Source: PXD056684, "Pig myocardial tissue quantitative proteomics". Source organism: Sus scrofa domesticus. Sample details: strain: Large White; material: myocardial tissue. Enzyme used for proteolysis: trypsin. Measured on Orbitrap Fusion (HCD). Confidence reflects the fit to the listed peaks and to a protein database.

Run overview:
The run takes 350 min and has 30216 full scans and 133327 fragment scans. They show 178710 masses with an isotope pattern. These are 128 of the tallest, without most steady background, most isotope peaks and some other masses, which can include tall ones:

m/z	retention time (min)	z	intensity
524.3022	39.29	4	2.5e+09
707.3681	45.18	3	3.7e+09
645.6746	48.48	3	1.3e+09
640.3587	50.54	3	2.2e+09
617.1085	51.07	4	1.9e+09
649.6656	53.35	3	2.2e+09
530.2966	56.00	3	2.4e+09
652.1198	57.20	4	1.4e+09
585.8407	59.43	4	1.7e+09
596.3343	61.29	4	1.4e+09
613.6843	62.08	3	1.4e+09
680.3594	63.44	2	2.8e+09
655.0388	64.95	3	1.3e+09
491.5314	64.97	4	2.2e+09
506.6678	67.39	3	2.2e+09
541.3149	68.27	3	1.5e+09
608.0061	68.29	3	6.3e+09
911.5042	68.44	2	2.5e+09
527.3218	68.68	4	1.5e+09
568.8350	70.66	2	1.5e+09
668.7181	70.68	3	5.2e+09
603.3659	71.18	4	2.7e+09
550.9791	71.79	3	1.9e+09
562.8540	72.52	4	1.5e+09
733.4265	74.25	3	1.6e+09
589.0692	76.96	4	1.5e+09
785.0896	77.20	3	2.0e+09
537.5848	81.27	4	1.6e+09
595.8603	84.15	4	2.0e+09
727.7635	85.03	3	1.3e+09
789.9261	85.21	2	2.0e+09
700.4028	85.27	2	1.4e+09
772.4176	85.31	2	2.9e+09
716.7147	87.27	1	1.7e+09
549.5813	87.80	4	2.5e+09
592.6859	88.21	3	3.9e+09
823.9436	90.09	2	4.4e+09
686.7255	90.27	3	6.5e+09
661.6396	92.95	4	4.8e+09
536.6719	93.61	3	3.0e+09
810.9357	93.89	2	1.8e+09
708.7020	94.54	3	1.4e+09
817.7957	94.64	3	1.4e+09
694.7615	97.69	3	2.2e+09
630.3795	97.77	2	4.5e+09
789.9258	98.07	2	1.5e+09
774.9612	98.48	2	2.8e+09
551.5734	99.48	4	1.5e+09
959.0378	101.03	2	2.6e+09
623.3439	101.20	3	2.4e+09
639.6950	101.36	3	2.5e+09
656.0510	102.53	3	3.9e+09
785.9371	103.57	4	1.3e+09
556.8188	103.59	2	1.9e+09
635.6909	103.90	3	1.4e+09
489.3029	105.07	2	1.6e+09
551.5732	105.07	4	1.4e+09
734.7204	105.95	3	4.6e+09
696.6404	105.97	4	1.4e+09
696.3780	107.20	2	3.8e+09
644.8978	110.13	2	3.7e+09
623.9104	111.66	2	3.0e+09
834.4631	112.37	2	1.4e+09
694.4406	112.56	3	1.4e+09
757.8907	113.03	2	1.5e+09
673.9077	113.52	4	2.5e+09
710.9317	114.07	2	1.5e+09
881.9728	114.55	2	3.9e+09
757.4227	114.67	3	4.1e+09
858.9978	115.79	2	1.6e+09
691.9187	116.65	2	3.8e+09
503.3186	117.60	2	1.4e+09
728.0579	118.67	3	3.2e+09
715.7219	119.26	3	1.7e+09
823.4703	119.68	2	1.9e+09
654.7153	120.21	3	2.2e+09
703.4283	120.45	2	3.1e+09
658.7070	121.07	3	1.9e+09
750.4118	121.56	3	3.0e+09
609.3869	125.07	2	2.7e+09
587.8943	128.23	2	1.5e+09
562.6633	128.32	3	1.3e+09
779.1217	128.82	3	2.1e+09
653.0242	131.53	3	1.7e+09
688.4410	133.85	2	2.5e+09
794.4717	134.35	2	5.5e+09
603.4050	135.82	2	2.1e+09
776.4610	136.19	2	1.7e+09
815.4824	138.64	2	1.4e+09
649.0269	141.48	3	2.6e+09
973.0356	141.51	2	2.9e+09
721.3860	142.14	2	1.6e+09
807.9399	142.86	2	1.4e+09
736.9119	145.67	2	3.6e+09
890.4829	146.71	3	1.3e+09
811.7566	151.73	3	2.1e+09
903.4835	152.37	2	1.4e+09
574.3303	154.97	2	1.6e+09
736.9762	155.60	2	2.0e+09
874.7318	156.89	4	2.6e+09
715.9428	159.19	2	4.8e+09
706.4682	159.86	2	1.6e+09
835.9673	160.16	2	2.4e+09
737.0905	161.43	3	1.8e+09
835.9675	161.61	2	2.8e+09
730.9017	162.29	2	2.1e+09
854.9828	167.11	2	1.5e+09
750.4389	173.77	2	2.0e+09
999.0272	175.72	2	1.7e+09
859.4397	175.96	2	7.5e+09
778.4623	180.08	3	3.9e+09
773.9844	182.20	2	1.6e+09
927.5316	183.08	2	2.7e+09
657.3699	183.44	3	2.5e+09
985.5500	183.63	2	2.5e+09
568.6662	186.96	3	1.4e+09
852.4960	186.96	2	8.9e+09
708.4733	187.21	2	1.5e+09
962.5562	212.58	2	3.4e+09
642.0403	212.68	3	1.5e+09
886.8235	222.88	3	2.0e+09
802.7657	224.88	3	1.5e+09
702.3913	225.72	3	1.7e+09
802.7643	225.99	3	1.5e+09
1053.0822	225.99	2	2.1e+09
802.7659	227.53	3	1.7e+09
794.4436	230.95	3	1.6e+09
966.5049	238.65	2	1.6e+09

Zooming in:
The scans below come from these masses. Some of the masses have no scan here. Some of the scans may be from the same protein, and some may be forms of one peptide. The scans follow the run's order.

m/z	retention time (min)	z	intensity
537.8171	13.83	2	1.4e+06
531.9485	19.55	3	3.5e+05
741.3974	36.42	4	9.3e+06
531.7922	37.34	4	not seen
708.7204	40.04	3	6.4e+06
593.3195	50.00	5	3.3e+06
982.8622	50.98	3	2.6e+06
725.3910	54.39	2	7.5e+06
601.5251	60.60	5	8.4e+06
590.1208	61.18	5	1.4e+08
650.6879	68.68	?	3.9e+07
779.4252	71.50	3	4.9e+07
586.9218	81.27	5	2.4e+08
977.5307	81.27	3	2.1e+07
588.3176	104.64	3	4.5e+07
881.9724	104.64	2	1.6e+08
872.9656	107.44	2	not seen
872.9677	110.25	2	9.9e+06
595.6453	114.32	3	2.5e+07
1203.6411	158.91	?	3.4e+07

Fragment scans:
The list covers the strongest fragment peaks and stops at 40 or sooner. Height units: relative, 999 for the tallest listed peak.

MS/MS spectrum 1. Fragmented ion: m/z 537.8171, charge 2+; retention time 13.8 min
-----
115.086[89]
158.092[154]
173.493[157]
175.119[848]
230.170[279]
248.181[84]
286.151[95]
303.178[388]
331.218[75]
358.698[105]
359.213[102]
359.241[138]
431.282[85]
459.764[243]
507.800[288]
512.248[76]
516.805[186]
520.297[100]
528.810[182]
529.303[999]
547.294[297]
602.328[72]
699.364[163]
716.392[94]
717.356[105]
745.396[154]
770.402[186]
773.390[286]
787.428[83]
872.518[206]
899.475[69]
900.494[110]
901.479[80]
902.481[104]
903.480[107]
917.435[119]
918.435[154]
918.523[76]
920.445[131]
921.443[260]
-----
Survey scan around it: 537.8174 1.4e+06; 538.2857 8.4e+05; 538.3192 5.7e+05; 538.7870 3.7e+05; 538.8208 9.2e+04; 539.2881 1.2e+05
Peak annotations:
175.119 y1
359.241 y3
602.328 y5
716.392 b4
358.698 b4^2
787.428 b5
158.092 y1-NH3
699.364 b4-NH3
770.402 b5-NH3
528.810 precursor-H2O^2
529.303 precursor-NH3^2
230.170 cleaved tag
Rank 1: (+229.16)-SRNEALR, 0.45 or (+229.16)-SRNEAIR, 0.45
I/L variants: identical fragment masses.

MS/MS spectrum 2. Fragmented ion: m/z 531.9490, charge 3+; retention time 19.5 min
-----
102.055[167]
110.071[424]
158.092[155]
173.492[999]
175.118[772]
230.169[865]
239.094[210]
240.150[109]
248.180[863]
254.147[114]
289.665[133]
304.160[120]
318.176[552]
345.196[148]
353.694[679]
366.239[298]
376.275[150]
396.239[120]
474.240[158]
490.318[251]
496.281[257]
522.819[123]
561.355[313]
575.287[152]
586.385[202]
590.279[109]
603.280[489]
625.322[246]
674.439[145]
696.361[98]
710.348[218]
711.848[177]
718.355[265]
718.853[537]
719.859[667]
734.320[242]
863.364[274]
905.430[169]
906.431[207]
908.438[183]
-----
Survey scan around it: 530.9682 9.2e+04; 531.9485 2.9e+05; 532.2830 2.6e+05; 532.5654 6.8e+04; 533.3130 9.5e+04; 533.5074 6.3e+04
Peak annotations:
175.118 y1
366.239 y4^2
496.281 y6^2
625.322 y8^2
345.196 b1
474.240 b2
603.280 b3
734.320 b4
863.364 b5
158.092 y1-NH3
586.385 y3-NH3
575.287 a3
102.055 E immonium
230.169 cleaved tag
Rank 1: (+229.16)-DEEMEQAK(+229.16)R, 0.99

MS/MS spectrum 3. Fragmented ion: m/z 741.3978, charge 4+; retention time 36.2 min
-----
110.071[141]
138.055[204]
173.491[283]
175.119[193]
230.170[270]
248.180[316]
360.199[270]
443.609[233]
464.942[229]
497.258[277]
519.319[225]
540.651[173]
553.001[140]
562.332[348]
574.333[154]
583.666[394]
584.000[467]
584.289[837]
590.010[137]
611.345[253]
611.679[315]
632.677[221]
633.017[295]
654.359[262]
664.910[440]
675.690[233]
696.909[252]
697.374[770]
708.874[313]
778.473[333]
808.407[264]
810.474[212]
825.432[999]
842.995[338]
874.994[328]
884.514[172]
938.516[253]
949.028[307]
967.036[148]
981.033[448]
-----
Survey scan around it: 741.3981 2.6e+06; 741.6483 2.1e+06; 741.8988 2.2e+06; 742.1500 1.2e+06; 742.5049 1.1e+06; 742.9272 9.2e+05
Peak annotations:
175.119 y1
360.199 y3
497.258 y4
584.289 y5
697.374 y6
825.432 y7
938.516 y8
696.909 b6^2
464.942 b6^3
810.474 b8^2
540.651 b8^3
874.994 b9^2
583.666 b9^3
632.677 b10^3
675.690 b11^3
808.407 y7-NH3
110.071 H immonium
230.170 cleaved tag
584.000 b9^3+i
633.017 b10^3+i
Rank 1: (+229.16)-K(+229.16)K(+229.16)M(+15.99)EGDLNEM(+15.99)EIQLSHANR, 0.99

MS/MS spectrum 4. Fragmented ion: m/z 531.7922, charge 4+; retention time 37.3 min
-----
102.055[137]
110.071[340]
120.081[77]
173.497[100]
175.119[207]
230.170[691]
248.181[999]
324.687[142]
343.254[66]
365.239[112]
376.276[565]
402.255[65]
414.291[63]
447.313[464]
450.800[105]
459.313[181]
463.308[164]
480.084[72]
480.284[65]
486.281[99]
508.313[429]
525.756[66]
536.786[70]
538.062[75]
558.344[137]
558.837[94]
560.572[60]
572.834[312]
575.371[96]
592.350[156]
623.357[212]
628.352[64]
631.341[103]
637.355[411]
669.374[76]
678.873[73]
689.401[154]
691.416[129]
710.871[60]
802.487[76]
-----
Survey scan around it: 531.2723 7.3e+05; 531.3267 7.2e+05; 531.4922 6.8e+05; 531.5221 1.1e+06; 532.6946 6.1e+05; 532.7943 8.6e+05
Peak annotations:
376.276 y1
447.313 y2
575.371 y3
343.254 b1
414.291 b2
450.800 b4^2
508.313 b5^2
572.834 b6^2
637.355 b7^2
710.871 b8^2
558.344 y3-NH3
628.352 b7-H2O^2
102.055 E immonium
230.170 cleaved tag
Rank 1: (+229.16)-LAEK(+229.16)DEEM(+15.99)EQAK(+229.16), 0.99

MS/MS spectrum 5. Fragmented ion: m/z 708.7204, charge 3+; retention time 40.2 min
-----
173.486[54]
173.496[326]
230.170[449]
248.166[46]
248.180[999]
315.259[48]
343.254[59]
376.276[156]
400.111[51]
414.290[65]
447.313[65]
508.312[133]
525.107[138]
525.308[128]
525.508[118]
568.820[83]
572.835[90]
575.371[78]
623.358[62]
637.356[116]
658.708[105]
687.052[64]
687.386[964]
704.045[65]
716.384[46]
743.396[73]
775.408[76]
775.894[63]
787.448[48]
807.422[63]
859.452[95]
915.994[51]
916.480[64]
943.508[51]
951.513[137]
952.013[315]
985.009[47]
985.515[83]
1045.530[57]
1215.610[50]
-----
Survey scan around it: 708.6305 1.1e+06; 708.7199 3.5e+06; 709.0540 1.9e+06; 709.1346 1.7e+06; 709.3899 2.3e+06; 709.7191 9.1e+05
Same neutral mass as scan 4, at another charge, but 3 min later. Shared peaks include scan 4's b1, b2, b5^2, b6^2, b7^2, y1, y2 and y3.
Peak annotations:
376.276 y1
447.313 y2
575.371 y3
343.254 b1
414.290 b2
508.312 b5^2
572.835 b6^2
637.356 b7^2
687.386 y4-NH3
787.448 y5-CH4SO
1045.530 y7-CH4SO
315.259 a1
230.170 cleaved tag
Rank 1: (+229.16)-LAEK(+229.16)DEEM(+15.99)EQAK(+229.16), 0.99

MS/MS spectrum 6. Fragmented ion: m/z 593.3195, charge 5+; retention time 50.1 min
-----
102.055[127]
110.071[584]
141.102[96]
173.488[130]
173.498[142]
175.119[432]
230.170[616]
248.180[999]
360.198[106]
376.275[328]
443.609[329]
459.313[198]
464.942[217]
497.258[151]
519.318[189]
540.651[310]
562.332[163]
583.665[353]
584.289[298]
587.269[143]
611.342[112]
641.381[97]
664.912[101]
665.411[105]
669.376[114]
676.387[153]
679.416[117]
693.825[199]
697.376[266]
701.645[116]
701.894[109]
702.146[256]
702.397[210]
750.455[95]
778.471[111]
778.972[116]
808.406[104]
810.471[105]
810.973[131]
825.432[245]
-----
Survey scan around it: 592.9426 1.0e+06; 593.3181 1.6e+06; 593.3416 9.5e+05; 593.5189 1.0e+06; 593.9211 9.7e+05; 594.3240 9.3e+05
Same neutral mass as scan 3, at another charge, but 14 min later. The peaks in common include that scan's b8^3, b9^3, y1, y3, y4, y5, y6 and y7.
Peak annotations:
175.119 y1
360.198 y3
497.258 y4
584.289 y5
697.376 y6
825.432 y7
464.942 b6^3
810.471 b8^2
540.651 b8^3
583.665 b9^3
808.406 y7-NH3
102.055 E immonium
110.071 H immonium
230.170 cleaved tag
810.973 b8^2+i
Rank 1: (+229.16)-K(+229.16)K(+229.16)M(+15.99)EGDLNEM(+15.99)EIQLSHANR, 0.99

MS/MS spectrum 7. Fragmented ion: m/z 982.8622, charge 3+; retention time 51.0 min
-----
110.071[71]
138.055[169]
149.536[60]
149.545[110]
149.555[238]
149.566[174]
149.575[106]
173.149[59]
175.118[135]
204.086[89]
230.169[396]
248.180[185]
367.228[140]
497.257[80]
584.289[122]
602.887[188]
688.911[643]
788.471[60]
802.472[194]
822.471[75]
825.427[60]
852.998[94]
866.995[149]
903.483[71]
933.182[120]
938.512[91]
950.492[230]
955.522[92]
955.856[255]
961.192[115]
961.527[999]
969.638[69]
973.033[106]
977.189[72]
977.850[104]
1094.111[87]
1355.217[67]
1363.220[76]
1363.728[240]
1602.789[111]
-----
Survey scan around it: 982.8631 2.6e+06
Compared with scan 6, this peptide measures about 16.00 Da lighter. The peaks in common include that scan's y1, y4, y5 and y7. Shifted by that mass, divided by the ion's charge: scan 6's b8^2 to 802.472.
Peak annotations:
175.118 y1
497.257 y4
584.289 y5
825.427 y7
938.512 y8
602.887 b4^2
688.911 b6^2
802.472 b8^2
866.995 b9^2
961.527 precursor-CH4SO^3
977.189 precursor-NH3^3
110.071 H immonium
230.169 cleaved tag
Rank 1: (+229.16)-K(+229.16)K(+229.16)MEGDLNEM(+15.99)EIQLSHANR, 0.99

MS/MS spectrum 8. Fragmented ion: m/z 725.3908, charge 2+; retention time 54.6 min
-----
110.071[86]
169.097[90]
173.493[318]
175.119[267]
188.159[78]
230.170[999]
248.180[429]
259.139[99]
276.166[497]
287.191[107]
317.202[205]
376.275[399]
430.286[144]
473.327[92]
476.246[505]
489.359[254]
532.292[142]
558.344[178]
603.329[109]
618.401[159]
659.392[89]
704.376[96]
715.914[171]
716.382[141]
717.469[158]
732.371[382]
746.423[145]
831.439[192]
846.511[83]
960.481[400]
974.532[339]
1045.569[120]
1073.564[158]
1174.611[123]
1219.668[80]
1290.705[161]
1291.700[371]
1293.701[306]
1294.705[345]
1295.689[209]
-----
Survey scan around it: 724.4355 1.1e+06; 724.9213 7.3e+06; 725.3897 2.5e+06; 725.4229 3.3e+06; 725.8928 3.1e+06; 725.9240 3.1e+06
Peak annotations:
175.119 y1
276.166 y2
476.246 y4
317.202 b1
430.286 b2
558.344 b3
659.392 b4
746.423 b5
974.532 b7
1045.569 b8
1174.611 b9
259.139 y2-NH3
716.382 precursor-H2O^2
230.170 cleaved tag
Rank 1: (+229.16)-SLQTSLDAETR, 0.99

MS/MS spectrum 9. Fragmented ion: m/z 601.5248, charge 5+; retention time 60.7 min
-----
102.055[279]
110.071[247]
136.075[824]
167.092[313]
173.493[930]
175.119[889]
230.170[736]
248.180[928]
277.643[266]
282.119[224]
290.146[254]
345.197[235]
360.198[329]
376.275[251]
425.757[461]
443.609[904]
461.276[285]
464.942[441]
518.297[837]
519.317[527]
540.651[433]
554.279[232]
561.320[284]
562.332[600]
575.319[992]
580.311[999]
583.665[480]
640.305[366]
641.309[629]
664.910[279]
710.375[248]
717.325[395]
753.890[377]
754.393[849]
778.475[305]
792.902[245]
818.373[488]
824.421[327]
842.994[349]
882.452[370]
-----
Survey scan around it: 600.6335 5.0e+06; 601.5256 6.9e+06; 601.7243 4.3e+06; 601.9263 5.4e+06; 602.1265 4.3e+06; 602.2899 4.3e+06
Against scan 7, this peptide measures about 57.02 Da heavier. Shared peaks include scan 7's y1. Moved by the same mass: that scan's y4 to 554.279, y5 to 641.309, y7 to 882.452.
Peak annotations:
175.119 y1
360.198 y3
554.279 y4
277.643 y4^2
641.309 y5
754.393 y6
882.452 y7
102.055 E immonium
110.071 H immonium
230.170 cleaved tag
Rank 1: (+229.16)-K(+229.16)K(+229.16)MEGDLNEM(+15.99)EIQLSH(+57.02)ANR, 0.55 or (+229.16)-K(+229.16)K(+229.16)M(+15.99)EGDLNEMEIQLSH(+57.02)ANR, 0.35
The site of the modification is ambiguous.

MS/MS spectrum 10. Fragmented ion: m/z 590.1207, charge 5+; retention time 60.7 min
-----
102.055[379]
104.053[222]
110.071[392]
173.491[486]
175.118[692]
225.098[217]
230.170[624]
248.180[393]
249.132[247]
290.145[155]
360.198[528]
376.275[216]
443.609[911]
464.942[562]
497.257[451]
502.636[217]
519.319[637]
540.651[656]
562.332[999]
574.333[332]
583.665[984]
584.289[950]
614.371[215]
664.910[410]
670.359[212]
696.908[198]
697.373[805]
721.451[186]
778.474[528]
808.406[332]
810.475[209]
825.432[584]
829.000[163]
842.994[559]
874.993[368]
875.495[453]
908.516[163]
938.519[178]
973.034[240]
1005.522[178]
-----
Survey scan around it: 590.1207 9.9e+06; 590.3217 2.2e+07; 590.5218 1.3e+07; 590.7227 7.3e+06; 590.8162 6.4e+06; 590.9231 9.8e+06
The same neutral mass as scan 7, in a different charge state, but 10 min later. A modification may sit on another residue here, which would move the fragments between the two sites. The peaks in common include that scan's y1, y4, y5, y7 and y8.
Peak annotations:
175.118 y1
360.198 y3
497.257 y4
249.132 y4^2
584.289 y5
697.373 y6
825.432 y7
938.519 y8
696.908 b6^2
464.942 b6^3
502.636 b7^3
810.475 b8^2
540.651 b8^3
874.993 b9^2
583.665 b9^3
670.359 b11^3
808.406 y7-NH3
225.098 int. SH
102.055 E immonium
104.053 M immonium
110.071 H immonium
230.170 cleaved tag
875.495 b9^2+i
Rank 1: (+229.16)-K(+229.16)K(+229.16)M(+15.99)EGDLNEMEIQLSHANR, 0.99

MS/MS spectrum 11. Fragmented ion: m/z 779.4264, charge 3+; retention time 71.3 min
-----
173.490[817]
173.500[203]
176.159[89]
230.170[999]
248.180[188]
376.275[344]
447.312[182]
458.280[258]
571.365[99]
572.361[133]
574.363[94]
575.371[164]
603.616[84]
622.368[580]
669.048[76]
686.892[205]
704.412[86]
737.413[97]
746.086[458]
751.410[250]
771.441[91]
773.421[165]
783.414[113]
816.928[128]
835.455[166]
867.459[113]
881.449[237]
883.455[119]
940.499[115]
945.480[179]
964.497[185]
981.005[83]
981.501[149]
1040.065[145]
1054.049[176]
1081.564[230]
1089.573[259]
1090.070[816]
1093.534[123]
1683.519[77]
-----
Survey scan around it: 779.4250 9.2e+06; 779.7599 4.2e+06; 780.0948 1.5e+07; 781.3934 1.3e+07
Against scan 4, the neutral mass is about 212.12 Da heavier. Recurring here: scan 4's y1, y2 and y3. Moved by the same mass, divided by the ion's charge: that scan's b8^2 to 816.928 (b9^2 here).
Peak annotations:
376.275 y1
447.312 y2
575.371 y3
704.412 y4
835.455 y5
964.497 y6
1093.534 y7
783.414 y9^2
883.455 y11^2
458.280 b1
571.365 b2
771.441 b4
622.368 b6^2
686.892 b7^2
751.410 b8^2
816.928 b9^2
881.449 b10^2
945.480 b11^2
981.005 b12^2
773.421 precursor-H2O^3
230.170 cleaved tag
981.501 b12^2+i
Rank 1: (+229.16)-K(+100.02)LAEK(+229.16)DEEMEQAK(+229.16), 0.90

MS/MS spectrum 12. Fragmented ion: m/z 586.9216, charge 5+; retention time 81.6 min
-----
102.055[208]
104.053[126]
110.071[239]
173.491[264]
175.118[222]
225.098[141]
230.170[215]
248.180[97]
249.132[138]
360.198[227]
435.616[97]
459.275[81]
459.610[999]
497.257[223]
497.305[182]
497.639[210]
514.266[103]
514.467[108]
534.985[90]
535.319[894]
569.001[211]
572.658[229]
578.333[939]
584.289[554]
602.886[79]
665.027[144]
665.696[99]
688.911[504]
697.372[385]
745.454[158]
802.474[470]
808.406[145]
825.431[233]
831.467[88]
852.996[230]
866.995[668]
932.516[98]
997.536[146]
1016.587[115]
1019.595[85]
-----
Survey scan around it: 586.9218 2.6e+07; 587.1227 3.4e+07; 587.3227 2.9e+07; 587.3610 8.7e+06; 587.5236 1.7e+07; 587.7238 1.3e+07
Relative to scan 7, this peptide measures about 15.99 Da lighter. The peaks in common include that scan's b4^2, b6^2, b8^2, b9^2, y1, y4, y5 and y7.
Peak annotations:
175.118 y1
360.198 y3
497.257 y4
249.132 y4^2
584.289 y5
697.372 y6
825.431 y7
602.886 b4^2
688.911 b6^2
459.610 b6^3
745.454 b7^2
497.305 b7^3
802.474 b8^2
535.319 b8^3
866.995 b9^2
578.333 b9^3
932.516 b10^2
665.027 b11^3
808.406 y7-NH3
225.098 int. SH
102.055 E immonium
104.053 M immonium
110.071 H immonium
230.170 cleaved tag
497.639 b7^3+i
Rank 1: (+229.16)-K(+229.16)K(+229.16)MEGDLNEMEIQLSHANR, 0.99

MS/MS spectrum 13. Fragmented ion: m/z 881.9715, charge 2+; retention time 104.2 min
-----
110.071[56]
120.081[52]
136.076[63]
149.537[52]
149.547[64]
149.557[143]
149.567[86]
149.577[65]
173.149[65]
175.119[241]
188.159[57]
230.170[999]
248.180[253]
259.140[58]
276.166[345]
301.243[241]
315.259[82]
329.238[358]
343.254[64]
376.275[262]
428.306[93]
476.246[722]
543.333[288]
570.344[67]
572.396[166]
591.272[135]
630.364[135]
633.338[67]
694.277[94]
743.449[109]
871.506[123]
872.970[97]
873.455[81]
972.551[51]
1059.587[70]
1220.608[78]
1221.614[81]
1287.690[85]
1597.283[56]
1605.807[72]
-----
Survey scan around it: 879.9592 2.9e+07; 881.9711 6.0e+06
Against scan 8, this peptide measures about 313.16 Da heavier. The peaks in common include scan 8's y1, y2 and y4. Shifted by that mass: scan 8's b1 to 630.364 (b4 here), b2 to 743.449 (b5 here), b3 to 871.506 (b6 here), b4 to 972.551 (b7 here), b5 to 1059.587 (b8 here).
Peak annotations:
175.119 y1
276.166 y2
476.246 y4
591.272 y5
1220.608 y11
329.238 b1
428.306 b2
543.333 b3
630.364 b4
743.449 b5
871.506 b6
972.551 b7
1059.587 b8
1287.690 b10
259.140 y2-NH3
301.243 a1
872.970 precursor-H2O^2
873.455 precursor-NH3^2
230.170 cleaved tag
1221.614 y11+i
Rank 1: (+229.16)-VVDSLQTSLDAETR, 0.99

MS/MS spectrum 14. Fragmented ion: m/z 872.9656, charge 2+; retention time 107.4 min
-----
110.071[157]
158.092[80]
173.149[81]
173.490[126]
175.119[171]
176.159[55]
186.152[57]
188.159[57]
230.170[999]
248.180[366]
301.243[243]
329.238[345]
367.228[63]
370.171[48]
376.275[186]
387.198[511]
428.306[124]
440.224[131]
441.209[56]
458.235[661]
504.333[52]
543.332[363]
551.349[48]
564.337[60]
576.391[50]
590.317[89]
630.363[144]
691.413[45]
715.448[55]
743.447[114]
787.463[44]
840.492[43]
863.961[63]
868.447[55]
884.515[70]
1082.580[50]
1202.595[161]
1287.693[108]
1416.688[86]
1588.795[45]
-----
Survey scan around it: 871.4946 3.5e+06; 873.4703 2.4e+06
Relative to scan 13, the neutral mass is about 18.01 Da lighter. The peaks in common include that scan's b1, b2, b3, b4, b5, b10 and y1. Moved by the same mass: that scan's y4 to 458.235, y11 to 1202.595.
Peak annotations:
175.119 y1
387.198 y3
458.235 y4
1202.595 y11
1416.688 y13
329.238 b1
428.306 b2
543.332 b3
630.363 b4
743.447 b5
1287.693 b10
158.092 y1-NH3
370.171 y3-NH3
440.224 y4-H2O
441.209 y4-NH3
301.243 a1
715.448 a5
863.961 precursor-H2O^2
230.170 cleaved tag
Rank 1: (+229.16)-VVDSLQTSLDAE(-18.01)TR, 0.70 or (+229.16)-VVDSLQTSLDAET(-18.01)R, 0.20
The site of the modification is ambiguous.

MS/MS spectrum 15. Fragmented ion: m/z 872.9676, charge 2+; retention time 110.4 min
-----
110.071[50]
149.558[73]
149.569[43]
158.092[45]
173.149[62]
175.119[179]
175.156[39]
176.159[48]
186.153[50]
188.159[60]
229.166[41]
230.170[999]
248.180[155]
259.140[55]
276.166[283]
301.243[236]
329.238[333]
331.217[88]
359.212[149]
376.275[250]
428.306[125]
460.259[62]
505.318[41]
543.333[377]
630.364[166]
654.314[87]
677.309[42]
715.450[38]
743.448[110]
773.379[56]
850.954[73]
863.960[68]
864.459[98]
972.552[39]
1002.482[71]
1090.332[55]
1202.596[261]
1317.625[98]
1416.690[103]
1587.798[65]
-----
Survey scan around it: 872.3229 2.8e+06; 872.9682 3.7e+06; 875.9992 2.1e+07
Peak annotations:
175.119 y1
276.166 y2
773.379 y7
1002.482 y9
1202.596 y11
1317.625 y12
1416.690 y13
329.238 b1
428.306 b2
543.333 b3
630.364 b4
743.448 b5
972.552 b7
158.092 y1-NH3
259.140 y2-NH3
301.243 a1
715.450 a5
863.960 precursor-H2O^2
864.459 precursor-NH3^2
230.170 cleaved tag
Rank 1: (+229.16)-VVDSLQTSLD(-18.01)AETR, 0.45 or (+229.16)-VVDSLQTSLDAE(-18.01)TR, 0.30 or (+229.16)-VVDSLQTS(-18.01)LDAETR, 0.10
The site of the modification is ambiguous.

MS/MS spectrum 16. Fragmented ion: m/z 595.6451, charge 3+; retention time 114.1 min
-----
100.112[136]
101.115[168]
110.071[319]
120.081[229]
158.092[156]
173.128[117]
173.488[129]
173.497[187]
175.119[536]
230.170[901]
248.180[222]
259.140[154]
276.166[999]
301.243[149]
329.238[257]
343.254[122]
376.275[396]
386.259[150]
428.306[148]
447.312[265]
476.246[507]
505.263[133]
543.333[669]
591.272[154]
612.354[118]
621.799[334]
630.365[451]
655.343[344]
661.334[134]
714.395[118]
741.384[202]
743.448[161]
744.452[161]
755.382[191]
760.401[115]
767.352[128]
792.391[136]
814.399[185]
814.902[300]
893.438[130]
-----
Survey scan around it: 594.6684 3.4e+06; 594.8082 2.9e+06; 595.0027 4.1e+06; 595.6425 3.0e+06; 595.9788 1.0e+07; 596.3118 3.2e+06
Against scan 13, the neutral mass is about 21.99 Da heavier. The peaks in common include scan 13's b1, b2, b3, b4, b5, y1, y2 and y4.
Peak annotations:
175.119 y1
276.166 y2
476.246 y4
621.799 y11^2
329.238 b1
428.306 b2
543.333 b3
630.365 b4
743.448 b5
158.092 y1-NH3
259.140 y2-NH3
612.354 b4-H2O
301.243 a1
230.170 cleaved tag
Rank 1: (+229.16)-VVDSLQTSLDAETR with a sodium ion in place of a proton (+21.982 Da) (unlocalised), 0.90

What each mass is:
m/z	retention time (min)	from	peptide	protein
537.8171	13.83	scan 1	(+229.16)-SRNEALR (I or L uncertain)	MYH7
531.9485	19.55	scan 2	(+229.16)-DEEMEQAK(+229.16)R	MYH7
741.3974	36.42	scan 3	(+229.16)-K(+229.16)K(+229.16)M(+15.99)EGDLNEM(+15.99)EIQLSHANR	MYH7
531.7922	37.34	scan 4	(+229.16)-LAEK(+229.16)DEEM(+15.99)EQAK(+229.16)	MYH7
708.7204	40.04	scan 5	(+229.16)-LAEK(+229.16)DEEM(+15.99)EQAK(+229.16)	MYH7
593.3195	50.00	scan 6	(+229.16)-K(+229.16)K(+229.16)M(+15.99)EGDLNEM(+15.99)EIQLSHANR	MYH7
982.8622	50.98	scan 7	(+229.16)-K(+229.16)K(+229.16)MEGDLNEM(+15.99)EIQLSHANR	MYH7
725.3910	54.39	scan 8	(+229.16)-SLQTSLDAETR	MYH7
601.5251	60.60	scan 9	(+229.16)-K(+229.16)K(+229.16)MEGDLNEM(+15.99)EIQLSH(+57.02)ANR (site uncertain)	MYH7
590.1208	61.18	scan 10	(+229.16)-K(+229.16)K(+229.16)M(+15.99)EGDLNEMEIQLSHANR	MYH7
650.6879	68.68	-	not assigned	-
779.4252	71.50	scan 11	(+229.16)-K(+100.02)LAEK(+229.16)DEEMEQAK(+229.16)	MYH7
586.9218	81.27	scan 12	(+229.16)-K(+229.16)K(+229.16)MEGDLNEMEIQLSHANR	MYH7
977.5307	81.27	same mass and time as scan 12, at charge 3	(+229.16)-K(+229.16)K(+229.16)MEGDLNEMEIQLSHANR	MYH7
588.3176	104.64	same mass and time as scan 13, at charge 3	(+229.16)-VVDSLQTSLDAETR	MYH7
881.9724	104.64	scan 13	(+229.16)-VVDSLQTSLDAETR	MYH7
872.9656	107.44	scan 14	(+229.16)-VVDSLQTSLDAE(-18.01)TR (site uncertain)	MYH7
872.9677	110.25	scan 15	(+229.16)-VVDSLQTSLD(-18.01)AETR (site uncertain)	MYH7
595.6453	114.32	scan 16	(+229.16)-VVDSLQTSLDAETR plus a sodium ion in place of a proton (+21.982 Da), site not determined	MYH7
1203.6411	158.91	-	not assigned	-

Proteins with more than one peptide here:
- Scans 1, 2, 3, 4, 5, 6, 7, 8, 9, 10, 11, 12, 13, 14, 15 and 16: 7 peptides of Myosin-7 (MYH7, P79293). These scans cover residues 1575-1588, 1593-1613 and 1616-1634 of its 1935 residues.